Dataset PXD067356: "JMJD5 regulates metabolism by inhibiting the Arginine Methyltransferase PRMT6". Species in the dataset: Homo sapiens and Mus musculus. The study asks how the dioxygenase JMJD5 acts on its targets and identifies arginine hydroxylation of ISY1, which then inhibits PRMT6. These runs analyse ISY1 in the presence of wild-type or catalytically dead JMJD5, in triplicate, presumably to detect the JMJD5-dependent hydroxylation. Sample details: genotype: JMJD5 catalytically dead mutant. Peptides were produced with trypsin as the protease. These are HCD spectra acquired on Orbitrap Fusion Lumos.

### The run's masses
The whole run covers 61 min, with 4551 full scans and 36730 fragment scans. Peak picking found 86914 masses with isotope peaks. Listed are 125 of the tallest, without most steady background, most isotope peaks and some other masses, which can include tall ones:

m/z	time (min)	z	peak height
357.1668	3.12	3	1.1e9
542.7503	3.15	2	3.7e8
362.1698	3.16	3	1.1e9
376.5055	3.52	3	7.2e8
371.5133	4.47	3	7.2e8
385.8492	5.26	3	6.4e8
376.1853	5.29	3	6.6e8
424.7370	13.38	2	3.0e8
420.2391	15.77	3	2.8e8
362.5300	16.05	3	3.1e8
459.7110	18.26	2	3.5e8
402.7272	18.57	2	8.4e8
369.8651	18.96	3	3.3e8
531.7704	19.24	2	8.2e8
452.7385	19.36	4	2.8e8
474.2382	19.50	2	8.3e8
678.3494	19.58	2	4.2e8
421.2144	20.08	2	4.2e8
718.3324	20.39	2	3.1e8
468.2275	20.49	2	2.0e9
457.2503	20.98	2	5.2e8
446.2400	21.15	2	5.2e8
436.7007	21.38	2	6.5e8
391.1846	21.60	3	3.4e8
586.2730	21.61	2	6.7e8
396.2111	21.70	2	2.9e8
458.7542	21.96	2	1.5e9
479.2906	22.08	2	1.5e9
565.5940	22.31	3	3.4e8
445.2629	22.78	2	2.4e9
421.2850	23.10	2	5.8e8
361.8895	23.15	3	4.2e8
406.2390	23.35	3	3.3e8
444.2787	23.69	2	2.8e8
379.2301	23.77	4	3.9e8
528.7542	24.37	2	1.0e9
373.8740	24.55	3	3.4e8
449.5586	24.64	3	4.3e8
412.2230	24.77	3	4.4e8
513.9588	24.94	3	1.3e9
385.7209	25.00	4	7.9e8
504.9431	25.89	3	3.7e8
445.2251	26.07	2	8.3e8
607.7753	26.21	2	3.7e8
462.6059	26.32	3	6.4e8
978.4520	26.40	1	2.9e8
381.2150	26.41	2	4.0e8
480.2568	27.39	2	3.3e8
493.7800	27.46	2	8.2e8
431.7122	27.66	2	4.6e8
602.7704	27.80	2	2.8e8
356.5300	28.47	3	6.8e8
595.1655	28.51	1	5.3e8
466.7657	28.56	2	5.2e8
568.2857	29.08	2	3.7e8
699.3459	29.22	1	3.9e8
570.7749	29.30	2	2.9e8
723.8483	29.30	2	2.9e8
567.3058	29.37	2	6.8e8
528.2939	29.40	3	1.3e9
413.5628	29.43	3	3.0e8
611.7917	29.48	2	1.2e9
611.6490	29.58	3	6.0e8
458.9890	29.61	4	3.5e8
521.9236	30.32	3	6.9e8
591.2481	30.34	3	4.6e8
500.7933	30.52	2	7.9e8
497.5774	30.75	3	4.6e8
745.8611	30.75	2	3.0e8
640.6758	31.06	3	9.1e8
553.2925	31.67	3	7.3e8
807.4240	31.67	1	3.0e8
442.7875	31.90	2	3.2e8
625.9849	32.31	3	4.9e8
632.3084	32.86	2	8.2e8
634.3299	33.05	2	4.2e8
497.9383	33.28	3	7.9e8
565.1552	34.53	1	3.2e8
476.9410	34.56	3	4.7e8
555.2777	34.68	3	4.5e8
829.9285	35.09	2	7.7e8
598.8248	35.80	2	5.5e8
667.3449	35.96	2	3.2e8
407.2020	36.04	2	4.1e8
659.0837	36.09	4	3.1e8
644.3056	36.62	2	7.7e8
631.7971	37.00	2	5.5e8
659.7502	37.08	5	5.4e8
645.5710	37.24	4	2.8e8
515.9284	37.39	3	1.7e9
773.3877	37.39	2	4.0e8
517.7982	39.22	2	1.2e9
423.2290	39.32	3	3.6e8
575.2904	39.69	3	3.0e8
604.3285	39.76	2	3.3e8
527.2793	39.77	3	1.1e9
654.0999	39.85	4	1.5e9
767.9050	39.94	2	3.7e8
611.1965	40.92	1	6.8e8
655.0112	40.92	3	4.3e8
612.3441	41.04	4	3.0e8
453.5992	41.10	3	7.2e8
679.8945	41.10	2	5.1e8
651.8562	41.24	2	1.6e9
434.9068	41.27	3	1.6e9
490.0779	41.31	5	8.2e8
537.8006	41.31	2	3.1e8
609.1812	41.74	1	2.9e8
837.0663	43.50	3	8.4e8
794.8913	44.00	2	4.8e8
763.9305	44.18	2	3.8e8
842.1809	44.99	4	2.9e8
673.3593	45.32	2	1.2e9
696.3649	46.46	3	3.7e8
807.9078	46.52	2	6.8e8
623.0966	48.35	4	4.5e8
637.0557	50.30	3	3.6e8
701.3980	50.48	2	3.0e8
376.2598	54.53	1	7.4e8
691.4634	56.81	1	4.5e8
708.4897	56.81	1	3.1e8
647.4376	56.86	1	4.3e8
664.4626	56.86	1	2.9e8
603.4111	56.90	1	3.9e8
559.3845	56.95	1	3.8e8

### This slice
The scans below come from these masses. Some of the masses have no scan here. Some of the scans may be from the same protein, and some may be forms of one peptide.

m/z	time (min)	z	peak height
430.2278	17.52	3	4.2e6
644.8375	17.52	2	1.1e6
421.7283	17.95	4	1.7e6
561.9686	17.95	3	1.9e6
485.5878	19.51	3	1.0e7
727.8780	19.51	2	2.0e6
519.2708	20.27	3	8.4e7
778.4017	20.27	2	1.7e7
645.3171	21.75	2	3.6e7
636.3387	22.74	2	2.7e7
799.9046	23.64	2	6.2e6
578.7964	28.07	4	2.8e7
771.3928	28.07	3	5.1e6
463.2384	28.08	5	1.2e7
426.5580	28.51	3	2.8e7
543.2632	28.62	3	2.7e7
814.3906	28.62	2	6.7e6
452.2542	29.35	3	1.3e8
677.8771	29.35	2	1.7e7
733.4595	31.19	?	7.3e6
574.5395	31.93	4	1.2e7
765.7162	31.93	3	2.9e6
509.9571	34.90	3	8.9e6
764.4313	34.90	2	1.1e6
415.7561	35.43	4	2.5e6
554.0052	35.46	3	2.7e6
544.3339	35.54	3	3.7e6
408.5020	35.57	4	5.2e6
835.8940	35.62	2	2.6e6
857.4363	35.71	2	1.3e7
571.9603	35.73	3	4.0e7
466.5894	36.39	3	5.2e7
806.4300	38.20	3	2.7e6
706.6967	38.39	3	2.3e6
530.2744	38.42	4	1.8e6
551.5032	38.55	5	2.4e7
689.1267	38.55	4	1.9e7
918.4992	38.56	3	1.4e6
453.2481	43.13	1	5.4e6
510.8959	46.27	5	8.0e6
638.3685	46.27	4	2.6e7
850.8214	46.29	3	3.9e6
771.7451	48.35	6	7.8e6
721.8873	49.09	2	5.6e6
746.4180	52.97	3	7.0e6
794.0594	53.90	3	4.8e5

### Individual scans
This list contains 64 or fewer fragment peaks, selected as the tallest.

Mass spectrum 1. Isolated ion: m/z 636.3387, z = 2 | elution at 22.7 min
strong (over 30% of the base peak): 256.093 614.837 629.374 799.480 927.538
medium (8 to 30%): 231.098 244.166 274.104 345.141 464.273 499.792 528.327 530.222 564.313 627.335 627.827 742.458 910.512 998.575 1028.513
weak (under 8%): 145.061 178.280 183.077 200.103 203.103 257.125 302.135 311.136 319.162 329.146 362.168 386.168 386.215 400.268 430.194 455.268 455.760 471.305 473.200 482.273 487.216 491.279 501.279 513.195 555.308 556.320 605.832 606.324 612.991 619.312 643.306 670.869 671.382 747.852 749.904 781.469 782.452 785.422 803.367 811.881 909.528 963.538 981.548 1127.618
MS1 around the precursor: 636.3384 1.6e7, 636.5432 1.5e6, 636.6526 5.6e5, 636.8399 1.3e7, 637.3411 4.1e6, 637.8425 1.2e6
Fragment matches: 244.166 = y2 | 400.268 = y3 | 471.305 = y4 | 528.327 = y5 | 629.374 = y6 | 742.458 = y7 | 799.480 = y8 | 927.538 = y9 | 464.273 = y9^2+ | 998.575 = y10 | 499.792 = y10^2+ | 1127.618 = y11 | 564.313 = y11^2+ | 145.061 = b1 | 274.104 = b2 | 345.141 = b3 | 473.200 = b4 | 530.222 = b5 | 643.306 = b6 | 1028.513 = b10 | 781.469 = y8-H2O | 782.452 = y8-NH3 | 909.528 = y9-H2O | 910.512 = y9-NH3 | 455.268 = y9-H2O^2+ | 455.760 = y9-NH3^2+ | 981.548 = y10-NH3 | 491.279 = y10-NH3^2+ | 555.308 = y11-H2O^2+ | 256.093 = b2-H2O | 513.195 = b5-NH3 | 627.335 = precursor-H2O^2+ | 627.827 = precursor-NH3^2+ | 200.103 = internal AQ | 257.125 = internal AQG | 311.136 = internal EAQ-H2O | 329.146 = internal EAQ | 386.168 = internal EAQG | 386.215 = internal TGAR
Sequence: (+43.01)-TEAQGITGARPK, probability 90%
From: G-protein coupled receptor-associated sorting protein 2 (GPRASP2, Q96D09)

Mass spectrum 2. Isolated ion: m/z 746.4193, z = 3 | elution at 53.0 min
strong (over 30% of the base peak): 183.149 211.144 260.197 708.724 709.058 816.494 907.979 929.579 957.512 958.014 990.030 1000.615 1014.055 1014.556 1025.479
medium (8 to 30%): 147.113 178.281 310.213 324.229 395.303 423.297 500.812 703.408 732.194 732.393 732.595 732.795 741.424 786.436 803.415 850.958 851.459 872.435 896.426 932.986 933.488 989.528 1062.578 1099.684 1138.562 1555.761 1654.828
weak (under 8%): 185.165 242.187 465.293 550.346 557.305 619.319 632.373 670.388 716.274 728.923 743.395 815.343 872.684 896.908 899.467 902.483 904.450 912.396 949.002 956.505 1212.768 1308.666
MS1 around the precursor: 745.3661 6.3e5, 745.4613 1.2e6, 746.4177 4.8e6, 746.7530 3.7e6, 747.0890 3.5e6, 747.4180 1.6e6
Fragment matches: 147.113 = y1 | 260.197 = y2 | 632.373 = y5 | 703.408 = y6 | 816.494 = y7 | 929.579 = y8 | 465.293 = y8^2+ | 1000.615 = y9 | 500.812 = y9^2+ | 1099.684 = y10 | 550.346 = y10^2+ | 1212.768 = y11 | 728.923 = y13^2+ | 786.436 = y14^2+ | 850.958 = y15^2+ | 907.979 = y16^2+ | 957.512 = y17^2+ | 1014.055 = y18^2+ | 1062.578 = y19^2+ | 708.724 = y19^3+ | 211.144 = b2 | 324.229 = b3 | 423.297 = b4 | 1025.479 = b9 | 1138.562 = b10 | 1308.666 = b12 | 989.528 = b18^2+ | 242.187 = y2-H2O | 899.467 = y16-NH3^2+ | 949.002 = y17-NH3^2+ | 183.149 = a2 | 395.303 = a4 | 310.213 = internal PIV | 709.058 = y19^3+ 13C | 851.459 = y15^2+ 13C | 958.014 = y17^2+ 13C | 990.030 = b18^2+ 13C | 1014.556 = y18^2+ 13C
Sequence: LPIVNEDDELVAIIARTDLK, probability 99%
From: Inosine-5'-monophosphate dehydrogenase 2 (IMPDH2, P12268)

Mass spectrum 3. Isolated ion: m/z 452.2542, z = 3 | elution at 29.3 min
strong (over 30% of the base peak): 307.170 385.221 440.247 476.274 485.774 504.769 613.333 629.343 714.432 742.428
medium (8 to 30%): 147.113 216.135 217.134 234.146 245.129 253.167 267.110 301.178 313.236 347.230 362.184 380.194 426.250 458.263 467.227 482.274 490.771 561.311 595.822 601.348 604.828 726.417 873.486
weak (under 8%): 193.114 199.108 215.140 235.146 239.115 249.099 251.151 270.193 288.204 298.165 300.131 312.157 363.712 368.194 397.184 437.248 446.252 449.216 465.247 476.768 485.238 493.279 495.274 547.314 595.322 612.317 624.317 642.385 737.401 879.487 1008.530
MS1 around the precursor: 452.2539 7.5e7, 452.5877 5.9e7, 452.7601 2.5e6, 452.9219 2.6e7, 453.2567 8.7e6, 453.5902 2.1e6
Fragment matches: 147.113 = y1 | 234.146 = y2 | 347.230 = y3 | 476.274 = y4 | 613.333 = y5 | 307.170 = y5^2+ | 726.417 = y6 | 363.712 = y6^2+ | 873.486 = y7 | 437.248 = y7^2+ | 485.774 = y8^2+ | 270.193 = b2 | 385.221 = b3 | 193.114 = b3^2+ | 482.274 = b4 | 629.343 = b5 | 742.428 = b6 | 879.487 = b7 | 440.247 = b7^2+ | 1008.530 = b8 | 504.769 = b8^2+ | 561.311 = b9^2+ | 604.828 = b10^2+ | 216.135 = y2-H2O | 458.263 = y4-H2O | 595.322 = y5-H2O | 298.165 = y5-H2O^2+ | 476.768 = y8-H2O^2+ | 253.167 = b2-NH3 | 368.194 = b3-NH3 | 465.247 = b4-NH3 | 612.317 = b5-NH3 | 595.822 = b10-H2O^2+ | 601.348 = a5 | 714.432 = a6 | 446.252 = precursor-H2O^3+ | 217.134 = internal PF-CO | 239.115 = internal HE-CO | 245.129 = internal PF | 249.099 = internal HE-H2O | 251.151 = internal IH | 267.110 = internal HE | 362.184 = internal IHE-H2O | 380.194 = internal IHE | 467.227 = internal HEIS | 493.279 = internal IHEI | 495.274 = internal PFIH | 624.317 = internal PFIHE | 737.401 = internal PFIHEI
Sequence: IRDPFIHEISK, probability 99%
From: G-protein coupled receptor-associated sorting protein 2 (GPRASP2, Q96D09) (or a close relative)

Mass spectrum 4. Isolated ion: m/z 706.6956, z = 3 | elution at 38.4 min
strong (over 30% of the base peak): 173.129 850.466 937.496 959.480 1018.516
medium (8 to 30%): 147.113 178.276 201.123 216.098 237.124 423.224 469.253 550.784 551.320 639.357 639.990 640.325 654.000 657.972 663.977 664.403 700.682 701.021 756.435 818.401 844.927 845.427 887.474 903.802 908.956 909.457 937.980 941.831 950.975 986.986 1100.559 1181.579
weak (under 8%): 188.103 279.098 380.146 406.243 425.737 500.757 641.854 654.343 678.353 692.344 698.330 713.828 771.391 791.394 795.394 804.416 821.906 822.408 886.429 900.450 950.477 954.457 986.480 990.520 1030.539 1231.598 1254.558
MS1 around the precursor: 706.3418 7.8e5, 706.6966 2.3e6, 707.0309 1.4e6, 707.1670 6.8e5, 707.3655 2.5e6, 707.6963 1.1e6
Fragment matches: 147.113 = y1 | 423.224 = y3 | 551.320 = y4 | 664.403 = y5 | 850.466 = y7 | 425.737 = y7^2+ | 937.496 = y8 | 469.253 = y8^2+ | 1100.559 = y9 | 550.784 = y9^2+ | 1231.598 = y10 | 795.394 = y13^2+ | 844.927 = y14^2+ | 908.956 = y15^2+ | 959.480 = y16^2+ | 639.990 = y16^3+ | 201.123 = b2 | 756.435 = b7 | 887.474 = b8 | 1018.516 = b9 | 1181.579 = b10 | 986.480 = b17^2+ | 900.450 = y15-NH3^2+ | 950.477 = y16-H2O^2+ | 950.975 = y16-NH3^2+ | 500.757 = b9-H2O^2+ | 173.129 = a2 | 990.520 = a9 | 701.021 = precursor-NH3^3+ | 640.325 = y16^3+ 13C | 845.427 = y14^2+ 13C | 909.457 = y15^2+ 13C | 986.986 = b17^2+ 13C
Sequence: SLTQVRAMMYSGELKFEK, probability 99%
From: Inosine-5'-monophosphate dehydrogenase 2 (IMPDH2, P12268)

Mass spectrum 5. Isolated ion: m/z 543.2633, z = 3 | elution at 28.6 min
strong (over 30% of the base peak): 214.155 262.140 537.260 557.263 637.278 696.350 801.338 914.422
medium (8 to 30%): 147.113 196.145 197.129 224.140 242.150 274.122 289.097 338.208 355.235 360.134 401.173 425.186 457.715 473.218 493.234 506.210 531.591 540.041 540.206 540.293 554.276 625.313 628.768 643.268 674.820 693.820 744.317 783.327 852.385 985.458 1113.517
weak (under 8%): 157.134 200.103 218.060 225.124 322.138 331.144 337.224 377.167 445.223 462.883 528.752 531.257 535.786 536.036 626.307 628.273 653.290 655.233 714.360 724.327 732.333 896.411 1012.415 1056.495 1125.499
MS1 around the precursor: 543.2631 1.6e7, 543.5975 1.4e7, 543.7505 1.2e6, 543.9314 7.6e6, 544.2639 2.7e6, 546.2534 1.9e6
Fragment matches: 147.113 = y1 | 262.140 = y2 | 377.167 = y3 | 506.210 = y4 | 643.268 = y5 | 322.138 = y5^2+ | 744.317 = y6 | 801.338 = y7 | 401.173 = y7^2+ | 914.422 = y8 | 457.715 = y8^2+ | 985.458 = y9 | 493.234 = y9^2+ | 1056.495 = y10 | 528.752 = y10^2+ | 1113.517 = y11 | 557.263 = y11^2+ | 637.278 = y12^2+ | 425.186 = y12^3+ | 693.820 = y13^2+ | 462.883 = y13^3+ | 242.150 = b2 | 355.235 = b3 | 714.360 = b7 | 626.307 = b12^2+ | 783.327 = y7-H2O | 896.411 = y8-H2O | 628.273 = y12-H2O^2+ | 628.768 = y12-NH3^2+ | 224.140 = b2-H2O | 225.124 = b2-NH3 | 337.224 = b3-H2O | 338.208 = b3-NH3 | 554.276 = b5-H2O | 625.313 = b6-H2O | 696.350 = b7-H2O | 674.820 = b13-H2O^2+ | 732.333 = b14-H2O^2+ | 214.155 = a2 | 537.260 = precursor-H2O^3+ | 200.103 = internal GAA | 218.060 = internal C(+57.02)G | 274.122 = internal LC(+57.02) | 289.097 = internal C(+57.02)GA | 331.144 = internal LC(+57.02)G | 360.134 = internal C(+57.02)GAA
Sequence: QLLC(+57.02)GAAIGTHEDDK, probability 99%
From: Inosine-5'-monophosphate dehydrogenase 2 (IMPDH2, P12268)

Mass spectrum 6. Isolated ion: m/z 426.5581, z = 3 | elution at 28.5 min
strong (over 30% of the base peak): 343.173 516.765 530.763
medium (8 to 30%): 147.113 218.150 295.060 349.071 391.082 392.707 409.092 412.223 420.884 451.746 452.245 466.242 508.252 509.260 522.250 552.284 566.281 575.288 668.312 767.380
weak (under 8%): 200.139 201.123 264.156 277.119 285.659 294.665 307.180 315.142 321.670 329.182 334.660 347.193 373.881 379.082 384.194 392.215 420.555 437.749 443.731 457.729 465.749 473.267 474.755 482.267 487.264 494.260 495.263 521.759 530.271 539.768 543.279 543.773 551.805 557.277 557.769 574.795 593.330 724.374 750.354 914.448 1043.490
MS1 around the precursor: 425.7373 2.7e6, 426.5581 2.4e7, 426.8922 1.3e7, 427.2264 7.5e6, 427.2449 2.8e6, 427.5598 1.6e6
Fragment matches: 147.113 = y1 | 218.150 = y2 | 347.193 = y3 | 494.260 = y4 | 593.330 = y5 | 482.267 = y8^2+ | 373.881 = y9^3+ | 315.142 = b2 | 285.659 = b4^2+ | 343.173 = b5^2+ | 392.707 = b6^2+ | 466.242 = b7^2+ | 530.763 = b8^2+ | 566.281 = b9^2+ | 200.139 = y2-H2O | 201.123 = y2-NH3 | 329.182 = y3-H2O | 551.805 = y9-NH3^2+ | 668.312 = b5-NH3 | 334.660 = b5-NH3^2+ | 767.380 = b6-NH3 | 384.194 = b6-NH3^2+ | 914.448 = b7-NH3 | 457.729 = b7-NH3^2+ | 1043.490 = b8-NH3 | 521.759 = b8-H2O^2+ | 522.250 = b8-NH3^2+ | 557.277 = b9-H2O^2+ | 557.769 = b9-NH3^2+ | 420.555 = precursor-H2O^3+ | 420.884 = precursor-NH3^3+ | 277.119 = internal FE
Sequence: (+43.01)-DRVRDVFEAK, probability 70% or something else, probability 30%
From: Inosine-5'-monophosphate dehydrogenase 2 (IMPDH2, P12268), if the peptide is right

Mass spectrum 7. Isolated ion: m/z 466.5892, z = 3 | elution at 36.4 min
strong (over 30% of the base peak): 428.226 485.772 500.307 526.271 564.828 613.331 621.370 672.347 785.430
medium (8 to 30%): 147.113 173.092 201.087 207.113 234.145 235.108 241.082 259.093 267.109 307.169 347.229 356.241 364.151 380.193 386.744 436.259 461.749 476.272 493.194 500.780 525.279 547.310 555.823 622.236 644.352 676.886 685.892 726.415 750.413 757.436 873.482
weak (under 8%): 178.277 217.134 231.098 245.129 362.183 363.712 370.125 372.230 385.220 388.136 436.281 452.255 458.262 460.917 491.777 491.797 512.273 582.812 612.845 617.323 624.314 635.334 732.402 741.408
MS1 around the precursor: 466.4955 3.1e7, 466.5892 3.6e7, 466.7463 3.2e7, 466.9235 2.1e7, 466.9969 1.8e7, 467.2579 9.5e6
Against scan 3, the neutral mass is about 43.00 Da heavier. The peaks in common include scan 3's y3, y4, y5, y5^2+, y6, y6^2+, y7 and y8^2+. Shifted by that mass, divided by the ion's charge: scan 3's b3 to 428.226, b4 to 525.279, b5 to 672.347, b6 to 785.430, b7^2+ to 461.749.
Fragment matches: 147.113 = y1 | 234.145 = y2 | 347.229 = y3 | 476.272 = y4 | 613.331 = y5 | 307.169 = y5^2+ | 726.415 = y6 | 363.712 = y6^2+ | 873.482 = y7 | 485.772 = y8^2+ | 428.226 = b3 | 525.279 = b4 | 672.347 = b5 | 785.430 = b6 | 461.749 = b7^2+ | 526.271 = b8^2+ | 582.812 = b9^2+ | 458.262 = y4-H2O | 617.323 = b10-H2O^2+ | 644.352 = a5 | 757.436 = a6 | 460.917 = precursor-NH3^3+ | 217.134 = internal PF-CO | 245.129 = internal PF | 267.109 = internal HE | 362.183 = internal IHE-H2O | 380.193 = internal IHE | 624.314 = internal PFIHE
Sequence: (+43.01)-IRDPFIHEISK, probability 80% or something else, probability 20%
From: G-protein coupled receptor-associated sorting protein 2 (GPRASP2, Q96D09) (or a close relative), if the peptide is right

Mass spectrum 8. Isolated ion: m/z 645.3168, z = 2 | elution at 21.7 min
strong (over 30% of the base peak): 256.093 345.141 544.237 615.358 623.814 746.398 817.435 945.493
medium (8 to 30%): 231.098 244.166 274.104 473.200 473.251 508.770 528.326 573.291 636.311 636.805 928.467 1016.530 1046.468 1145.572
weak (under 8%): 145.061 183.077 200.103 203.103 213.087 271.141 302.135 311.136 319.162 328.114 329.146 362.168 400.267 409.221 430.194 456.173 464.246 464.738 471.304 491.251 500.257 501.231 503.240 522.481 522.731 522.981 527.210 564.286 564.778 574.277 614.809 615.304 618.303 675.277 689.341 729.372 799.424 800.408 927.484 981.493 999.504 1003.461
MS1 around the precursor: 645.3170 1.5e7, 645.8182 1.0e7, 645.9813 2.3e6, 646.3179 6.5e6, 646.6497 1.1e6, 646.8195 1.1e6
Fragment matches: 244.166 = y2 | 400.267 = y3 | 471.304 = y4 | 528.326 = y5 | 615.358 = y6 | 746.398 = y7 | 817.435 = y8 | 409.221 = y8^2+ | 945.493 = y9 | 473.251 = y9^2+ | 1016.530 = y10 | 508.770 = y10^2+ | 1145.572 = y11 | 573.291 = y11^2+ | 145.061 = b1 | 274.104 = b2 | 345.141 = b3 | 473.200 = b4 | 544.237 = b5 | 675.277 = b6 | 1046.468 = b10 | 729.372 = y7-NH3 | 799.424 = y8-H2O | 800.408 = y8-NH3 | 927.484 = y9-H2O | 928.467 = y9-NH3 | 464.246 = y9-H2O^2+ | 464.738 = y9-NH3^2+ | 999.504 = y10-NH3 | 500.257 = y10-NH3^2+ | 564.286 = y11-H2O^2+ | 564.778 = y11-NH3^2+ | 256.093 = b2-H2O | 456.173 = b4-NH3 | 527.210 = b5-NH3 | 636.311 = precursor-H2O^2+ | 636.805 = precursor-NH3^2+ | 200.103 = internal AQ | 271.141 = internal AQA | 311.136 = internal EAQ-H2O | 329.146 = internal EAQ
Sequence: (+43.01)-TEAQAMSGARPK, probability 90%
From: G-protein coupled receptor-associated sorting protein 2 (GPRASP2, Q96D09)

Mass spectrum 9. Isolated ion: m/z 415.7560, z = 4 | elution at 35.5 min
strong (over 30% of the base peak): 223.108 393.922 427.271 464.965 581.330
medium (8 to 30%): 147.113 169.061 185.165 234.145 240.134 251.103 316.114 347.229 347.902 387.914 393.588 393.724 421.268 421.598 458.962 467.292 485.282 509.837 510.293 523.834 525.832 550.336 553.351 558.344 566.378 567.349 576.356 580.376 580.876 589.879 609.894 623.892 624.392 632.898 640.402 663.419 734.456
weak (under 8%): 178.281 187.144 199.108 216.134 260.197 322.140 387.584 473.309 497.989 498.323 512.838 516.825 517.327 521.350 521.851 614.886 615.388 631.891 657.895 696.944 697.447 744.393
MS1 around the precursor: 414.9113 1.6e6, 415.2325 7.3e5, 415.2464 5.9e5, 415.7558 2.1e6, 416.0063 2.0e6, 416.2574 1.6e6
Fragment matches: 147.113 = y1 | 234.145 = y2 | 347.229 = y3 | 521.350 = y9^2+ | 347.902 = y9^3+ | 589.879 = y10^2+ | 393.588 = y10^3+ | 640.402 = y11^2+ | 427.271 = y11^3+ | 696.944 = y12^2+ | 464.965 = y12^3+ | 497.989 = y13^3+ | 169.061 = b2 | 216.134 = y2-H2O | 512.838 = y9-NH3^2+ | 580.876 = y10-H2O^2+ | 631.891 = y11-NH3^2+ | 251.103 = b3-NH3 | 240.134 = a3 | 393.922 = y10^3+ 13C | 498.323 = y13^3+ 13C | 521.851 = y9^2+ 13C | 697.447 = y12^2+ 13C
Sequence: (-17.03)-QGVLTHGRVRLLLSK, probability 99%
From: Small ribosomal subunit protein eS6 (RPS6, P62753)

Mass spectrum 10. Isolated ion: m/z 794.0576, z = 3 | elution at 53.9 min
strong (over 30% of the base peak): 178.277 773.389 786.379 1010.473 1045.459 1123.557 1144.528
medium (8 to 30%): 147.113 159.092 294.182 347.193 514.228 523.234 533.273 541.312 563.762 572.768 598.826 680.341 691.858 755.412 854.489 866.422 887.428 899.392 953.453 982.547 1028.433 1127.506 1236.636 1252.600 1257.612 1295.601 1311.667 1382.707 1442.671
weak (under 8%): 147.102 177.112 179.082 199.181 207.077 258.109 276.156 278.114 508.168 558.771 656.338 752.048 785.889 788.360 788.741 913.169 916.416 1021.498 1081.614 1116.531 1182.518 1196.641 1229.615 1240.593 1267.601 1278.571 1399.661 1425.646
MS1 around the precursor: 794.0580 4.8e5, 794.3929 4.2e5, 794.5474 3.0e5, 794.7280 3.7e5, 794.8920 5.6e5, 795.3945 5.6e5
Fragment matches: 147.113 = y1 | 276.156 = y2 | 347.193 = y3 | 533.273 = y4 | 680.341 = y5 | 866.422 = y6 | 953.453 = y7 | 1010.473 = y8 | 1123.557 = y9 | 1236.636 = y10 | 258.109 = b2 | 916.416 = b7 | 1045.459 = b8 | 523.234 = b8^2+ | 1144.528 = b9 | 572.768 = b9^2+ | 1257.612 = b10 | 899.392 = b7-NH3 | 1028.433 = b8-NH3 | 514.228 = b8-H2O^2+ | 1127.506 = b9-NH3 | 563.762 = b9-H2O^2+ | 1240.593 = b10-NH3 | 1116.531 = a9 | 1229.615 = a10 | 788.360 = internal PRFEEE | 159.092 = imm. W
Sequence: QEPRFEEEVIIGSWFWAEK, probability 99%
From: G-protein coupled receptor-associated sorting protein 2 (GPRASP2, Q96D09)

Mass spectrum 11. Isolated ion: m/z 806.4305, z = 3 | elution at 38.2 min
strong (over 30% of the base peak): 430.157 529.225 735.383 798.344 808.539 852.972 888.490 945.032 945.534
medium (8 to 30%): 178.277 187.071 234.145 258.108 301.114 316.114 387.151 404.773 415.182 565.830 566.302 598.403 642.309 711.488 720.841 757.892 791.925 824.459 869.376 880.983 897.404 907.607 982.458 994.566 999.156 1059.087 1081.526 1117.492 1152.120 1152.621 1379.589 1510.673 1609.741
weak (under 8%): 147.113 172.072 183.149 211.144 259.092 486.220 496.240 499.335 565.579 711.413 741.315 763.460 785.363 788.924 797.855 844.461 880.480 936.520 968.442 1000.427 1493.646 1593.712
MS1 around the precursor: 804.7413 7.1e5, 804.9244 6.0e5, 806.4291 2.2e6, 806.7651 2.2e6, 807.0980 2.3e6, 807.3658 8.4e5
Fragment matches: 147.113 = y1 | 499.335 = y4 | 598.403 = y5 | 711.488 = y6 | 808.539 = y7 | 404.773 = y7^2+ | 907.607 = y8 | 711.413 = y12^2+ | 824.459 = y14^2+ | 852.972 = y15^2+ | 888.490 = y16^2+ | 945.032 = y17^2+ | 994.566 = y18^2+ | 1059.087 = y19^2+ | 1152.120 = y21^2+ | 172.072 = b2 | 301.114 = b3 | 430.157 = b4 | 529.225 = b5 | 642.309 = b6 | 1510.673 = b14 | 1609.741 = b15 | 844.461 = y15-NH3^2+ | 936.520 = y17-NH3^2+ | 1493.646 = b14-NH3 | 183.149 = internal PL-CO | 187.071 = internal GE | 211.144 = internal PL | 259.092 = internal EE | 316.114 = internal GEE | 415.182 = internal GEEV | 741.315 = internal PEREND | 945.534 = y17^2+ 13C | 1152.621 = y21^2+ 13C
Sequence: (+43.01)-AGEEVIAGPERENDVPLVVRPK, probability 90%
From: G-protein coupled receptor-associated sorting protein 2 (GPRASP2, Q96D09)

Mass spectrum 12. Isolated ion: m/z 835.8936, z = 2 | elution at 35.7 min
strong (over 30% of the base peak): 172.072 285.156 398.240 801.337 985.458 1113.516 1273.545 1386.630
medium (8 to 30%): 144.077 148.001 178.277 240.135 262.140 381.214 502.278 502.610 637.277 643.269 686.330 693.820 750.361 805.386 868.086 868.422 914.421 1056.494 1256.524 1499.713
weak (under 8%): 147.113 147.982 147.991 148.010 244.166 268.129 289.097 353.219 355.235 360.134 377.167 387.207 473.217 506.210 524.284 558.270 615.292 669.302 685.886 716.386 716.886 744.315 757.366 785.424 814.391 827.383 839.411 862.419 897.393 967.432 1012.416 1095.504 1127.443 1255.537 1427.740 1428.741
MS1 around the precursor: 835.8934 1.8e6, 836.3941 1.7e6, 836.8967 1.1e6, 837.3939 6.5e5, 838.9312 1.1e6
Relative to scan 5, the neutral mass is about 43.00 Da heavier. Recurring here: that scan's y6, y7, y8, y9, y10, y11, y12^2+ and y13^2+. Moved by the same mass: scan 5's b2 to 285.156, b3 to 398.240, b7 to 757.366.
Fragment matches: 147.113 = y1 | 262.140 = y2 | 377.167 = y3 | 506.210 = y4 | 643.269 = y5 | 744.315 = y6 | 801.337 = y7 | 914.421 = y8 | 985.458 = y9 | 1056.494 = y10 | 1113.516 = y11 | 1273.545 = y12 | 637.277 = y12^2+ | 1386.630 = y13 | 693.820 = y13^2+ | 1499.713 = y14 | 750.361 = y14^2+ | 172.072 = b1 | 285.156 = b2 | 398.240 = b3 | 558.270 = b4 | 615.292 = b5 | 686.330 = b6 | 757.366 = b7 | 897.393 = y8-NH3 | 1095.504 = y11-H2O | 1255.537 = y12-H2O | 1256.524 = y12-NH3 | 268.129 = b2-NH3 | 381.214 = b3-NH3 | 669.302 = b6-NH3 | 144.077 = a1 | 827.383 = precursor-NH3^2+ | 289.097 = internal C(+57.02)GA | 360.134 = internal C(+57.02)GAA | 387.207 = internal LLC(+57.02)
Sequence: (+43.01)-QLLC(+57.02)GAAIGTHEDDK, probability 90%
From: Inosine-5'-monophosphate dehydrogenase 2 (IMPDH2, P12268)

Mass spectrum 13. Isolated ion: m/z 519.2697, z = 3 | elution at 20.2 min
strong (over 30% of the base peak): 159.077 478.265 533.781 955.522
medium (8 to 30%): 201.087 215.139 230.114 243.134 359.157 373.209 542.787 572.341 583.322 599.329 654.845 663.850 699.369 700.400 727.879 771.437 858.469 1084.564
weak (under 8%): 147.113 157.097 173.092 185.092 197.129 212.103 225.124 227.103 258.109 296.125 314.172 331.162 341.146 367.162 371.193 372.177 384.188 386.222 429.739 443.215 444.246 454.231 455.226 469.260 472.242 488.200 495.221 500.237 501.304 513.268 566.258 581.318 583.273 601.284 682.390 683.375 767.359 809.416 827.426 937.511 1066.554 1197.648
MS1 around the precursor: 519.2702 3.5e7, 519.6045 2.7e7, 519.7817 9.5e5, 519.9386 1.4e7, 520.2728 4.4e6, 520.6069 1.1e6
Fragment matches: 147.113 = y1 | 373.209 = y3 | 501.304 = y4 | 572.341 = y5 | 700.400 = y6 | 771.437 = y7 | 386.222 = y7^2+ | 858.469 = y8 | 429.739 = y8^2+ | 955.522 = y9 | 478.265 = y9^2+ | 1084.564 = y10 | 542.787 = y10^2+ | 1197.648 = y11 | 599.329 = y11^2+ | 663.850 = y12^2+ | 699.369 = y13^2+ | 727.879 = y14^2+ | 159.077 = b2 | 230.114 = b3 | 359.157 = b4 | 472.242 = b5 | 601.284 = b6 | 682.390 = y6-H2O | 683.375 = y6-NH3 | 937.511 = y9-H2O | 469.260 = y9-H2O^2+ | 1066.554 = y10-H2O | 533.781 = y10-H2O^2+ | 654.845 = y12-H2O^2+ | 212.103 = b3-H2O | 341.146 = b4-H2O | 454.231 = b5-H2O | 583.273 = b6-H2O | 767.359 = b8-H2O | 331.162 = a4 | 444.246 = a5 | 513.268 = precursor-H2O^3+ | 157.097 = internal PS-CO | 173.092 = internal AE-CO | 185.092 = internal PS | 201.087 = internal AE | 215.139 = internal EI-CO | 225.124 = internal EI-H2O | 227.103 = internal EP | 243.134 = internal EI | 258.109 = internal GAE | 314.172 = internal AEI | 371.193 = internal GAEI | 372.177 = internal EIE | 384.188 = internal PSAQ | 443.215 = internal AEIE | 455.226 = internal PSAQA | 583.322 = internal PSAQAK
Sequence: TGAEIEPSAQAKPEK, probability 99%
From: G-protein coupled receptor-associated sorting protein 2 (GPRASP2, Q96D09)

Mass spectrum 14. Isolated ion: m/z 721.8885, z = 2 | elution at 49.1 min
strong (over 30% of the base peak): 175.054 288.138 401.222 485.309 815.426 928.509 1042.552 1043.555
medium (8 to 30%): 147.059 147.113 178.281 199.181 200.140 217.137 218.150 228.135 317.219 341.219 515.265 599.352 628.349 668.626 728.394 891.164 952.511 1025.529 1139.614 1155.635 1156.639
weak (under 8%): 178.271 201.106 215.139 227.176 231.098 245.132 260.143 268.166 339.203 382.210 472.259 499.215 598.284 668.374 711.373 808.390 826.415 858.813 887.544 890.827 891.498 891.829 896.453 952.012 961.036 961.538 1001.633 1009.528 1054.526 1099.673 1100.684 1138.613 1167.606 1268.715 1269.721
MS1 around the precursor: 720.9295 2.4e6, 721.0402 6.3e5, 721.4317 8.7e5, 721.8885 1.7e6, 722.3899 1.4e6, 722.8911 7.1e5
Fragment matches: 147.113 = y1 | 218.150 = y2 | 317.219 = y3 | 485.309 = y5 | 599.352 = y6 | 728.394 = y7 | 815.426 = y8 | 928.509 = y9 | 1042.552 = y10 | 1155.635 = y11 | 1268.715 = y12 | 175.054 = b1 | 288.138 = b2 | 401.222 = b3 | 515.265 = b4 | 628.349 = b5 | 200.140 = y2-H2O | 711.373 = y7-NH3 | 1025.529 = y10-NH3 | 1138.613 = y11-NH3 | 826.415 = b7-H2O | 147.059 = a1 | 260.143 = a2 | 199.181 = internal LL-CO | 227.176 = internal LL | 228.135 = internal LN | 268.166 = internal PAV | 339.203 = internal PAVA | 341.219 = internal LLN | 382.210 = internal NPAV | 1043.555 = y10 13C | 1139.614 = y11-NH3 13C | 1269.721 = y12 13C
Sequence: (+43.01)-MLLNLSENPAVAK, probability 90%
From: G-protein coupled receptor-associated sorting protein 2 (GPRASP2, Q96D09)

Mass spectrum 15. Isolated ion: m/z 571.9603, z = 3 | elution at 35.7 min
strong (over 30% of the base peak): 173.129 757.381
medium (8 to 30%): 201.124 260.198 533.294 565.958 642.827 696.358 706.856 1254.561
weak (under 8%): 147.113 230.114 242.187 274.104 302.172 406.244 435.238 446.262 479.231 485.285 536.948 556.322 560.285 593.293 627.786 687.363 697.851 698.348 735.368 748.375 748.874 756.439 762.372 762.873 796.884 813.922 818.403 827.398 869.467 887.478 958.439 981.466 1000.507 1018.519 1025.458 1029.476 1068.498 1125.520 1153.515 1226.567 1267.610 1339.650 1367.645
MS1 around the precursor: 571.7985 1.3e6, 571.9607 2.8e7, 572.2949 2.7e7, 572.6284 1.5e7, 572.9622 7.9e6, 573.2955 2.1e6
Against scan 4, the neutral mass is about 404.21 Da lighter. The peaks in common include scan 4's b2, b7, b8, b9 and y1. Moved by the same mass: that scan's y5 to 260.198 (y2 here), y7 to 446.262 (y4 here), y8 to 533.294 (y5 here), y9 to 696.358 (y6 here), y10 to 827.398 (y7 here).
Fragment matches: 147.113 = y1 | 260.198 = y2 | 446.262 = y4 | 533.294 = y5 | 696.358 = y6 | 827.398 = y7 | 958.439 = y8 | 1029.476 = y9 | 593.293 = y10^2+ | 642.827 = y11^2+ | 706.856 = y12^2+ | 757.381 = y13^2+ | 813.922 = y14^2+ | 201.124 = b2 | 302.172 = b3 | 756.439 = b7 | 887.478 = b8 | 1018.519 = b9 | 242.187 = y2-H2O | 1267.610 = y11-NH3 | 697.851 = y12-H2O^2+ | 698.348 = y12-NH3^2+ | 748.375 = y13-H2O^2+ | 748.874 = y13-NH3^2+ | 869.467 = b8-H2O | 435.238 = b8-H2O^2+ | 1000.507 = b9-H2O | 173.129 = a2 | 565.958 = precursor-H2O^3+ | 230.114 = internal TQ | 274.104 = internal SGE | 485.285 = internal TQVR
Sequence: SLTQVRAMMYSGELK, probability 99%
From: Inosine-5'-monophosphate dehydrogenase 2 (IMPDH2, P12268)

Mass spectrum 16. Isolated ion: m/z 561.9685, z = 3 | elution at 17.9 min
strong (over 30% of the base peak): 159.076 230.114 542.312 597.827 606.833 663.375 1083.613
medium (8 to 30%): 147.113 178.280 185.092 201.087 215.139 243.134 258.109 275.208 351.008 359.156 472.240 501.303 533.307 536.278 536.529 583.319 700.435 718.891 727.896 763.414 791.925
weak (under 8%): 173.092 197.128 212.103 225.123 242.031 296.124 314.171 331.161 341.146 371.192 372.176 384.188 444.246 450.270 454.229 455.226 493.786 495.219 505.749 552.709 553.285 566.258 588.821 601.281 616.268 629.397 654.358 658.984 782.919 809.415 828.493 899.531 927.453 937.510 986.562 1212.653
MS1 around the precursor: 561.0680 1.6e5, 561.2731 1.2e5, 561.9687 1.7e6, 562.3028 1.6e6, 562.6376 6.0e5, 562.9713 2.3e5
Compared with scan 13, the neutral mass is about 128.10 Da heavier. The peaks in common include scan 13's b2, b3, b4, b5, b6 and y1. Moved by the same mass: that scan's y3 to 501.303 (y4 here), y4 to 629.397 (y5 here), y5 to 700.435 (y6 here), y6 to 828.493 (y7 here), y7 to 899.531 (y8 here).
Fragment matches: 147.113 = y1 | 275.208 = y2 | 501.303 = y4 | 629.397 = y5 | 700.435 = y6 | 828.493 = y7 | 899.531 = y8 | 450.270 = y8^2+ | 986.562 = y9 | 493.786 = y9^2+ | 1083.613 = y10 | 542.312 = y10^2+ | 1212.653 = y11 | 606.833 = y11^2+ | 663.375 = y12^2+ | 727.896 = y13^2+ | 763.414 = y14^2+ | 791.925 = y15^2+ | 159.076 = b2 | 230.114 = b3 | 359.156 = b4 | 472.240 = b5 | 601.281 = b6 | 533.307 = y10-H2O^2+ | 597.827 = y11-H2O^2+ | 718.891 = y13-H2O^2+ | 782.919 = y15-H2O^2+ | 212.103 = b3-H2O | 341.146 = b4-H2O | 454.229 = b5-H2O | 331.161 = a4 | 444.246 = a5 | 173.092 = internal AE-CO | 185.092 = internal PS | 201.087 = internal AE | 215.139 = internal EI-CO | 225.123 = internal EI-H2O | 243.134 = internal EI | 258.109 = internal GAE | 314.171 = internal AEI | 371.192 = internal GAEI | 372.176 = internal EIE | 384.188 = internal PSAQ | 455.226 = internal PSAQA | 583.319 = internal PSAQAK
Sequence: TGAEIEPSAQAKPEKK, probability 99%
From: G-protein coupled receptor-associated sorting protein 2 (GPRASP2, Q96D09)

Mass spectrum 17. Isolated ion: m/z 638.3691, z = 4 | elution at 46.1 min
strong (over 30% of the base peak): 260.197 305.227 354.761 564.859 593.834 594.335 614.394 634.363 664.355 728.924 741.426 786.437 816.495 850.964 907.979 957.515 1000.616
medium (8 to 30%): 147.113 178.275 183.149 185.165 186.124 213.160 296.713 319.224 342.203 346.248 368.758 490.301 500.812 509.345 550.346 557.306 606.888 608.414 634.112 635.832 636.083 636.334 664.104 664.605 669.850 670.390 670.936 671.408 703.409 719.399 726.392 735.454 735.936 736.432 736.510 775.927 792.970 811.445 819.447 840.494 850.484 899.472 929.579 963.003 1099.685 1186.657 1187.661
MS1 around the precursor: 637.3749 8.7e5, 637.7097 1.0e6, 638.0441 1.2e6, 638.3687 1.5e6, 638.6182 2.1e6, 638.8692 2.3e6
Compared with scan 2, this peptide measures about 313.21 Da heavier. Shared peaks include that scan's y9^2+, y10, y10^2+, y13^2+, y14^2+, y15^2+, y16^2+ and y17^2+. Shifted by that mass: that scan's b4 to 736.510 (b7 here).
Fragment matches: 147.113 = y1 | 260.197 = y2 | 703.409 = y6 | 816.495 = y7 | 929.579 = y8 | 1000.616 = y9 | 500.812 = y9^2+ | 1099.685 = y10 | 550.346 = y10^2+ | 606.888 = y11^2+ | 671.408 = y12^2+ | 728.924 = y13^2+ | 786.437 = y14^2+ | 850.964 = y15^2+ | 907.979 = y16^2+ | 957.515 = y17^2+ | 186.124 = b2 | 319.224 = b6^2+ | 736.510 = b7 | 368.758 = b7^2+ | 490.301 = b9^2+ | 669.850 = b12^2+ | 726.392 = b13^2+ | 775.927 = b14^2+ | 811.445 = b15^2+ | 899.472 = y16-NH3^2+ | 634.112 = precursor-NH3^4+ | 185.165 = internal IV-CO | 213.160 = internal IV | 342.203 = internal ELV | 634.363 = precursor-NH3^4+ 13C
Sequence: KGKLPIVNEDDELVAIIARTDLK, probability 99%
From: Inosine-5'-monophosphate dehydrogenase 2 (IMPDH2, P12268)

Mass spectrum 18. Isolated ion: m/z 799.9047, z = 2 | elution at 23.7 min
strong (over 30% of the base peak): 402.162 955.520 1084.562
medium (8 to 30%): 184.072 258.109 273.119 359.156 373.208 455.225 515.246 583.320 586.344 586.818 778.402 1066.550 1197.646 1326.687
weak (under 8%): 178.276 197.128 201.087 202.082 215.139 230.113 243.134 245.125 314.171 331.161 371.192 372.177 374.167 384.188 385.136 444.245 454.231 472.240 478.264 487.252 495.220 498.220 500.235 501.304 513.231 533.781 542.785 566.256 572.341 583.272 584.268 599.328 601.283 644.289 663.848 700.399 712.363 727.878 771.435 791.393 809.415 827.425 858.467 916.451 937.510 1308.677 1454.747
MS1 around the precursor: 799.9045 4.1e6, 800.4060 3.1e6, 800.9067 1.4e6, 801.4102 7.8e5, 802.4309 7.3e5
Against scan 13, this peptide measures about 43.01 Da heavier. The peaks in common include that scan's y9, y9^2+, y10, y10^2+, y11, y11^2+, y12^2+ and y14^2+. Shifted by that mass: scan 13's b2 to 202.082, b3 to 273.119, b4 to 402.162, b5 to 515.246, b6 to 644.289.
Fragment matches: 373.208 = y3 | 501.304 = y4 | 572.341 = y5 | 700.399 = y6 | 771.435 = y7 | 858.467 = y8 | 955.520 = y9 | 478.264 = y9^2+ | 1084.562 = y10 | 542.785 = y10^2+ | 1197.646 = y11 | 599.328 = y11^2+ | 1326.687 = y12 | 663.848 = y12^2+ | 1454.747 = y14 | 727.878 = y14^2+ | 202.082 = b2 | 273.119 = b3 | 402.162 = b4 | 515.246 = b5 | 644.289 = b6 | 937.510 = y9-H2O | 1066.550 = y10-H2O | 533.781 = y10-H2O^2+ | 1308.677 = y12-H2O | 184.072 = b2-H2O | 245.125 = a3 | 374.167 = a4 | 487.252 = a5 | 791.393 = precursor-NH3^2+ | 201.087 = internal AE | 215.139 = internal EI-CO | 243.134 = internal EI | 258.109 = internal GAE | 314.171 = internal AEI | 371.192 = internal GAEI | 372.177 = internal EIE | 384.188 = internal PSAQ | 455.225 = internal PSAQA | 583.320 = internal PSAQAK
Sequence: (+43.01)-TGAEIEPSAQAKPEK, probability 90%
From: G-protein coupled receptor-associated sorting protein 2 (GPRASP2, Q96D09)

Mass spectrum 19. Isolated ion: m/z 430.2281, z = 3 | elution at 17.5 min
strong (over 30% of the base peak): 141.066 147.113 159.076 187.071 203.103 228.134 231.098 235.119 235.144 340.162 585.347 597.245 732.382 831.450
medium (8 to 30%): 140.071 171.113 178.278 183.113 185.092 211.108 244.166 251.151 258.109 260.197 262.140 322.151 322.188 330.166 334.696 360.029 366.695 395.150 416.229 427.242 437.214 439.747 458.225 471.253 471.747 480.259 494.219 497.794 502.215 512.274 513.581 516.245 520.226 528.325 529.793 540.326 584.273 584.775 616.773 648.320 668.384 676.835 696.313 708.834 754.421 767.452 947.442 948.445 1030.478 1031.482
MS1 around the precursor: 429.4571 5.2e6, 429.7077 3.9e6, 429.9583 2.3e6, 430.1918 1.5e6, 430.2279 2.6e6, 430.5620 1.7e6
Fragment matches: 147.113 = y1 | 244.166 = y2 | 528.325 = y5 | 585.347 = y6 | 732.382 = y7 | 366.695 = y7^2+ | 831.450 = y8 | 416.229 = y8^2+ | 480.259 = y9^2+ | 529.793 = y10^2+ | 231.098 = b2 | 330.166 = b3 | 458.225 = b4 | 668.384 = y7-CH4SO | 334.696 = y7-CH4SO^2+ | 767.452 = y8-CH4SO | 471.747 = y9-NH3^2+ | 497.794 = y10-CH4SO^2+ | 203.103 = a2
Sequence: TEVQVM(+15.99)GGARPK, probability 99%
From: G-protein coupled receptor-associated sorting protein 2 (GPRASP2, Q96D09)

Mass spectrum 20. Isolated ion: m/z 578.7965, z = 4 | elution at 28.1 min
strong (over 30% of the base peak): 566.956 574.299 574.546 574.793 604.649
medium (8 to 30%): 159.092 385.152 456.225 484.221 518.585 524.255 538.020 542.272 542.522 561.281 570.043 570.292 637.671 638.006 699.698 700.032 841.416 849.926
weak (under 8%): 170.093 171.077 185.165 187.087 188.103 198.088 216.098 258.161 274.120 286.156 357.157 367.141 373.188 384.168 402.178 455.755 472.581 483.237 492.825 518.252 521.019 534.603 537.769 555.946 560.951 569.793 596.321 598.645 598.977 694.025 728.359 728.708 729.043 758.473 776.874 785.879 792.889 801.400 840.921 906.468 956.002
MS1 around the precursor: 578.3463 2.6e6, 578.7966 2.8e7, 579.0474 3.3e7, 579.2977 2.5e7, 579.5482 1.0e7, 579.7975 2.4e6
Fragment matches: 472.581 = y11^3+ | 534.603 = y13^3+ | 849.926 = y14^2+ | 566.956 = y14^3+ | 906.468 = y15^2+ | 604.649 = y15^3+ | 956.002 = y16^2+ | 637.671 = y16^3+ | 699.698 = y17^3+ | 728.708 = y18^3+ | 216.098 = b2 | 402.178 = b3 | 840.921 = y14-H2O^2+ | 841.416 = y14-NH3^2+ | 198.088 = b2-H2O | 384.168 = b3-H2O | 385.152 = b3-NH3 | 483.237 = b4-H2O | 484.221 = b4-NH3 | 596.321 = b5-H2O | 188.103 = a2 | 574.299 = precursor-H2O^4+ | 574.546 = precursor-NH3^4+ | 258.161 = internal WV-CO | 274.120 = internal SW | 286.156 = internal WV | 373.188 = internal SWV | 159.092 = imm. W | 574.793 = precursor-NH3^4+ 13C | 638.006 = y16^3+ 13C | 700.032 = y17^3+ 13C | 729.043 = y18^3+ 13C
Sequence: QSWVLPGEEANSRFRHRDK, probability 90%
From: G-protein coupled receptor-associated sorting protein 2 (GPRASP2, Q96D09)

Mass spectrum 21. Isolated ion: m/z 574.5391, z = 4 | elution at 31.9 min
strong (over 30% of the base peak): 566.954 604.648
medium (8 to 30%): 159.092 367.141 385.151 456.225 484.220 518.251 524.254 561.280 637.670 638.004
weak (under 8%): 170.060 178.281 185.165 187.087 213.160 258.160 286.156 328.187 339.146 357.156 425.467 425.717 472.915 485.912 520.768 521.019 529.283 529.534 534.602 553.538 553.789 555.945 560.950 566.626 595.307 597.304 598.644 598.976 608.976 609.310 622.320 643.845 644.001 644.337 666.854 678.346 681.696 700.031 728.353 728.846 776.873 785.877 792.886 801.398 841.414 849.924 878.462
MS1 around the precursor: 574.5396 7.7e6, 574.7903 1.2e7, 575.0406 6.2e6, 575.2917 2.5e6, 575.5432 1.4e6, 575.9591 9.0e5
Compared with scan 20, this peptide measures about 17.03 Da lighter. Shared peaks include scan 20's y13^3+, y14^2+, y14^3+, y15^3+ and y16^3+. Shifted by that mass: scan 20's b3 to 385.151.
Fragment matches: 643.845 = y10^2+ | 801.398 = y13^2+ | 534.602 = y13^3+ | 849.924 = y14^2+ | 566.954 = y14^3+ | 604.648 = y15^3+ | 637.670 = y16^3+ | 385.151 = b3 | 484.220 = b4 | 597.304 = b5 | 841.414 = y14-NH3^2+ | 367.141 = b3-H2O | 357.156 = a3 | 456.225 = a4 | 185.165 = internal VL-CO | 213.160 = internal VL | 258.160 = internal WV-CO | 286.156 = internal WV | 159.092 = imm. W | 638.004 = y16^3+ 13C
Sequence: (-17.03)-QSWVLPGEEANSRFRHRDK, probability 90%
From: G-protein coupled receptor-associated sorting protein 2 (GPRASP2, Q96D09)

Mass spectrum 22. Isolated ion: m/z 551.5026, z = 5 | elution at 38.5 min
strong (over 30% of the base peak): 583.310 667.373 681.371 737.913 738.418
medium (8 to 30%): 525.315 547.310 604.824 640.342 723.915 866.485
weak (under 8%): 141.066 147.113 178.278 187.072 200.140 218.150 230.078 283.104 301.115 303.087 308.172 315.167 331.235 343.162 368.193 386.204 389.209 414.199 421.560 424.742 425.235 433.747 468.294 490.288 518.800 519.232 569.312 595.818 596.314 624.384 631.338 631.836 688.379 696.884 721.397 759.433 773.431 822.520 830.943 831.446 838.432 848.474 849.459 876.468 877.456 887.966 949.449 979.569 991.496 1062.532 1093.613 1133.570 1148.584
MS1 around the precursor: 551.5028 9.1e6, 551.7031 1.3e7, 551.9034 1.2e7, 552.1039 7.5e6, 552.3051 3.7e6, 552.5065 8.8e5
Fragment matches: 147.113 = y1 | 218.150 = y2 | 331.235 = y3 | 468.294 = y4 | 525.315 = y5 | 624.384 = y6 | 866.485 = y8 | 433.747 = y8^2+ | 979.569 = y9 | 490.288 = y9^2+ | 518.800 = y10^2+ | 1093.613 = y11 | 547.310 = y11^2+ | 604.824 = y12^2+ | 640.342 = y13^2+ | 696.884 = y14^2+ | 583.310 = b10^2+ | 389.209 = b10^3+ | 631.836 = b11^2+ | 421.560 = b11^3+ | 681.371 = b12^2+ | 737.913 = b13^2+ | 773.431 = b14^2+ | 830.943 = b15^2+ | 887.966 = b17^2+ | 200.140 = y2-H2O | 721.397 = y7-NH3 | 849.459 = y8-NH3 | 425.235 = y8-NH3^2+ | 595.818 = y12-H2O^2+ | 596.314 = y12-NH3^2+ | 631.338 = y13-H2O^2+ | 1148.584 = b10-NH3 | 187.072 = internal AD | 230.078 = internal DGG | 301.115 = internal ADGG | 308.172 = internal GHI | 343.162 = internal DGGI | 738.418 = b13^2+ 13C | 831.446 = b15^2+ 13C
Sequence: VSEYARRFGVPVIADGGIQNVGHIAK, probability 99%
From: Inosine-5'-monophosphate dehydrogenase 2 (IMPDH2, P12268)

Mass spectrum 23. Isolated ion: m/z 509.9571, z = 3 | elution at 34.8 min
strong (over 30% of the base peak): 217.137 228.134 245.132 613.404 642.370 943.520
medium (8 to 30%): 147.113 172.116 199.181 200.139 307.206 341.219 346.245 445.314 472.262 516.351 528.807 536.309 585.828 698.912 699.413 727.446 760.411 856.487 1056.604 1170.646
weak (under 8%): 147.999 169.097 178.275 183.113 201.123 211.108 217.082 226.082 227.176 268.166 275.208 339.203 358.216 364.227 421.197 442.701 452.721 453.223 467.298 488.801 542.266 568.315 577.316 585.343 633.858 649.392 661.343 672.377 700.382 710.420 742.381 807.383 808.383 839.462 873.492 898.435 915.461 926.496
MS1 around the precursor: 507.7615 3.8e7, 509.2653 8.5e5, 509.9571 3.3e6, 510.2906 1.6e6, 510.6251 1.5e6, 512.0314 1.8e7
Fragment matches: 147.113 = y1 | 275.208 = y2 | 346.245 = y3 | 445.314 = y4 | 516.351 = y5 | 613.404 = y6 | 307.206 = y6^2+ | 727.446 = y7 | 364.227 = y7^2+ | 856.487 = y8 | 943.520 = y9 | 1056.604 = y10 | 528.807 = y10^2+ | 1170.646 = y11 | 585.828 = y11^2+ | 642.370 = y12^2+ | 698.912 = y13^2+ | 245.132 = b2 | 358.216 = b3 | 472.262 = b4 | 585.343 = b5 | 672.377 = b6 | 915.461 = b8 | 710.420 = y7-NH3 | 839.462 = y8-NH3 | 926.496 = y9-NH3 | 577.316 = y11-NH3^2+ | 633.858 = y12-NH3^2+ | 568.315 = b5-NH3 | 898.435 = b8-NH3 | 217.137 = a2 | 169.097 = internal PA | 183.113 = internal LS-H2O | 199.181 = internal LL-CO | 200.139 = internal AK | 201.123 = internal LS | 217.082 = internal SE | 227.176 = internal LL | 228.134 = internal LN | 268.166 = internal PAV | 339.203 = internal PAVA | 341.219 = internal LLN | 467.298 = internal PAVAK | 699.413 = y13^2+ 13C
Sequence: MLLNLSENPAVAKK, probability 99%
From: G-protein coupled receptor-associated sorting protein 2 (GPRASP2, Q96D09)

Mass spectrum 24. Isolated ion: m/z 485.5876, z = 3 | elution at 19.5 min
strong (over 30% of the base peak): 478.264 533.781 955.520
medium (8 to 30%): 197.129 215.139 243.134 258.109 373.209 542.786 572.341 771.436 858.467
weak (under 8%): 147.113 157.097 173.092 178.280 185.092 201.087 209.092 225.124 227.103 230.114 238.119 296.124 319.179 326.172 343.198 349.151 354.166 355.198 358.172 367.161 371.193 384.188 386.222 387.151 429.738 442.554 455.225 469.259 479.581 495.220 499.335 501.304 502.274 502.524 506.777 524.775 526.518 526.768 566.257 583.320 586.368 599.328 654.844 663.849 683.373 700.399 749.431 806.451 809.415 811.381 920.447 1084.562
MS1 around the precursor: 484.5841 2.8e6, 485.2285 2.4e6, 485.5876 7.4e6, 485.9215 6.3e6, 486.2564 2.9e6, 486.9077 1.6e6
Relative to scan 13, the neutral mass is about 101.05 Da lighter. The peaks in common include scan 13's y8, y8^2+, y9, y9^2+, y10, y10^2+, y11^2+ and y12^2+. Shifted by that mass: scan 13's b4 to 258.109 (b3 here), b5 to 371.193 (b4 here).
Fragment matches: 147.113 = y1 | 373.209 = y3 | 501.304 = y4 | 572.341 = y5 | 700.399 = y6 | 771.436 = y7 | 386.222 = y7^2+ | 858.467 = y8 | 429.738 = y8^2+ | 955.520 = y9 | 478.264 = y9^2+ | 1084.562 = y10 | 542.786 = y10^2+ | 599.328 = y11^2+ | 663.849 = y12^2+ | 258.109 = b3 | 371.193 = b4 | 355.198 = y3-H2O | 683.373 = y6-NH3 | 469.259 = y9-H2O^2+ | 533.781 = y10-H2O^2+ | 654.844 = y12-H2O^2+ | 230.114 = a3 | 343.198 = a4 | 479.581 = precursor-H2O^3+ | 157.097 = internal PS-CO | 173.092 = internal AE-CO | 185.092 = internal PS | 201.087 = internal AE | 209.092 = internal EP-H2O | 215.139 = internal EI-CO | 225.124 = internal EI-H2O | 227.103 = internal EP | 243.134 = internal EI | 358.172 = internal SAQA | 384.188 = internal PSAQ | 455.225 = internal PSAQA | 583.320 = internal PSAQAK
Sequence: GAEIEPSAQAKPEK, probability 99%
From: G-protein coupled receptor-associated sorting protein 2 (GPRASP2, Q96D09)

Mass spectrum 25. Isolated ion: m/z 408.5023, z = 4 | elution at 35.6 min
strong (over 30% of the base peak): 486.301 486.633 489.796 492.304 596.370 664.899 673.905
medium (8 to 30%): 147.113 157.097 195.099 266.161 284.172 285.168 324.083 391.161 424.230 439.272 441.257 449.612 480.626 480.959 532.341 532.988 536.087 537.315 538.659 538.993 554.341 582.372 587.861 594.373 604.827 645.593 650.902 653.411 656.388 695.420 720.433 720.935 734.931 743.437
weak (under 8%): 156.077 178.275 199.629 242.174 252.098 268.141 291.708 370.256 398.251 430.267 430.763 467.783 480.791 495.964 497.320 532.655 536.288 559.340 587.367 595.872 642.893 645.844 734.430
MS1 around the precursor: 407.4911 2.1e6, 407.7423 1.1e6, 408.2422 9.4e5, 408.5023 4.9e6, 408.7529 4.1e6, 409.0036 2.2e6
Fragment matches: 147.113 = y1 | 284.172 = y2 | 439.272 = y7^2+ | 489.796 = y8^2+ | 595.872 = y10^2+ | 449.612 = y11^3+ | 492.304 = y12^3+ | 157.097 = b1 | 441.257 = b3 | 554.341 = b4 | 653.411 = b5 | 266.161 = y2-H2O | 430.763 = y7-NH3^2+ | 480.791 = y8-H2O^2+ | 424.230 = b3-NH3 | 537.315 = b4-NH3 | 734.430 = b12-NH3^2+ | 398.251 = internal QRL | 497.320 = internal QRLV | 594.373 = internal PRVLQ | 734.931 = b12-NH3^2+ 13C
Sequence: (+43.01)-IQRLVTPRVLQHK, probability 85% or something else, probability 15%
From: Small ribosomal subunit protein eS6 (RPS6, P62753)

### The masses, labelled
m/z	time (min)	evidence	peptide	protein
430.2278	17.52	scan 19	TEVQVM(+15.99)GGARPK	GPRASP2
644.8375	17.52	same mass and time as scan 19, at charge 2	TEVQVM(+15.99)GGARPK	GPRASP2
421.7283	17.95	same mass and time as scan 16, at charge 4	TGAEIEPSAQAKPEKK	GPRASP2
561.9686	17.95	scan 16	TGAEIEPSAQAKPEKK	GPRASP2
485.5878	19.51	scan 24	GAEIEPSAQAKPEK	GPRASP2
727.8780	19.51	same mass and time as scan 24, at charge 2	GAEIEPSAQAKPEK	GPRASP2
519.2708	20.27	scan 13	TGAEIEPSAQAKPEK	GPRASP2
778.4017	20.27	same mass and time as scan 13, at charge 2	TGAEIEPSAQAKPEK	GPRASP2
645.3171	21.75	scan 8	(+43.01)-TEAQAMSGARPK	GPRASP2
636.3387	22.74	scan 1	(+43.01)-TEAQGITGARPK	GPRASP2
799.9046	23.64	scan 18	(+43.01)-TGAEIEPSAQAKPEK	GPRASP2
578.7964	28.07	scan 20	QSWVLPGEEANSRFRHRDK	GPRASP2
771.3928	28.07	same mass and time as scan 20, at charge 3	QSWVLPGEEANSRFRHRDK	GPRASP2
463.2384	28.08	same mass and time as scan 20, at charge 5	QSWVLPGEEANSRFRHRDK	GPRASP2
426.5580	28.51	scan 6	(+43.01)-DRVRDVFEAK (uncertain)	IMPDH2, if the peptide is right
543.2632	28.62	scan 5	QLLC(+57.02)GAAIGTHEDDK	IMPDH2
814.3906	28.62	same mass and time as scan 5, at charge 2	QLLC(+57.02)GAAIGTHEDDK	IMPDH2
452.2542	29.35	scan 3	IRDPFIHEISK	GPRASP2 (or a close relative)
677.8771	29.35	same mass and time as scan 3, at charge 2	IRDPFIHEISK	GPRASP2 (or a close relative)
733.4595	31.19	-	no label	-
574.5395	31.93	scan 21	(-17.03)-QSWVLPGEEANSRFRHRDK	GPRASP2
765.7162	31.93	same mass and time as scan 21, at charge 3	(-17.03)-QSWVLPGEEANSRFRHRDK	GPRASP2
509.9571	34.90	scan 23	MLLNLSENPAVAKK	GPRASP2
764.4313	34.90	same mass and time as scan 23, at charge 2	MLLNLSENPAVAKK	GPRASP2
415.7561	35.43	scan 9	(-17.03)-QGVLTHGRVRLLLSK	RPS6
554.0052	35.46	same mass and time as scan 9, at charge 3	(-17.03)-QGVLTHGRVRLLLSK	RPS6
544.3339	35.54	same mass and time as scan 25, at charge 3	(+43.01)-IQRLVTPRVLQHK	RPS6
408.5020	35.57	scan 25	(+43.01)-IQRLVTPRVLQHK	RPS6
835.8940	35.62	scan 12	(+43.01)-QLLC(+57.02)GAAIGTHEDDK	IMPDH2
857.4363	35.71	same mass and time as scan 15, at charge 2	SLTQVRAMMYSGELK	IMPDH2
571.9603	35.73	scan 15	SLTQVRAMMYSGELK	IMPDH2
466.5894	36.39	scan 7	(+43.01)-IRDPFIHEISK (uncertain)	GPRASP2 (or a close relative), if the peptide is right
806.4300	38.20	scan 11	(+43.01)-AGEEVIAGPERENDVPLVVRPK	GPRASP2
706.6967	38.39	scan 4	SLTQVRAMMYSGELKFEK	IMPDH2
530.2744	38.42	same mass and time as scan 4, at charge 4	SLTQVRAMMYSGELKFEK	IMPDH2
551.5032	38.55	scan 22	VSEYARRFGVPVIADGGIQNVGHIAK	IMPDH2
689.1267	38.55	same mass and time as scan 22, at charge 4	VSEYARRFGVPVIADGGIQNVGHIAK	IMPDH2
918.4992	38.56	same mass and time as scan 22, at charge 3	VSEYARRFGVPVIADGGIQNVGHIAK	IMPDH2
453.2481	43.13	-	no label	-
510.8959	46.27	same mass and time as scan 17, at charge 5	KGKLPIVNEDDELVAIIARTDLK	IMPDH2
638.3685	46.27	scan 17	KGKLPIVNEDDELVAIIARTDLK	IMPDH2
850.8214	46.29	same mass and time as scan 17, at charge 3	KGKLPIVNEDDELVAIIARTDLK	IMPDH2
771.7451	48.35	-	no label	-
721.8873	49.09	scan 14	(+43.01)-MLLNLSENPAVAK	GPRASP2
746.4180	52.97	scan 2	LPIVNEDDELVAIIARTDLK	IMPDH2
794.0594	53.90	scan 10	QEPRFEEEVIIGSWFWAEK	GPRASP2

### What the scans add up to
- Scans 1, 3, 8, 10, 11, 13, 14, 16, 18, 19, 20, 21, 23 and 24: 12 peptides of G-protein coupled receptor-associated sorting protein 2 (GPRASP2, Q96D09). These scans cover residues 2-39, 64-99, 337-355, 377-395, 608-618 and 741-754 of its 838 residues. 1 of the peptides could also come from a close relative. Scan 7 may belong here too.
- Scans 2, 4, 5, 12, 15, 17 and 22: 6 peptides of Inosine-5'-monophosphate dehydrogenase 2 (IMPDH2, P12268). These scans cover residues 206-228, 243-257, 350-375 and 475-492 of its 514 residues. Scan 6 may belong here too.
- Scans 9 and 25: 2 peptides of Small ribosomal subunit protein eS6 (RPS6, P62753). These scans cover residues 65-79 and 176-188 of its 249 residues.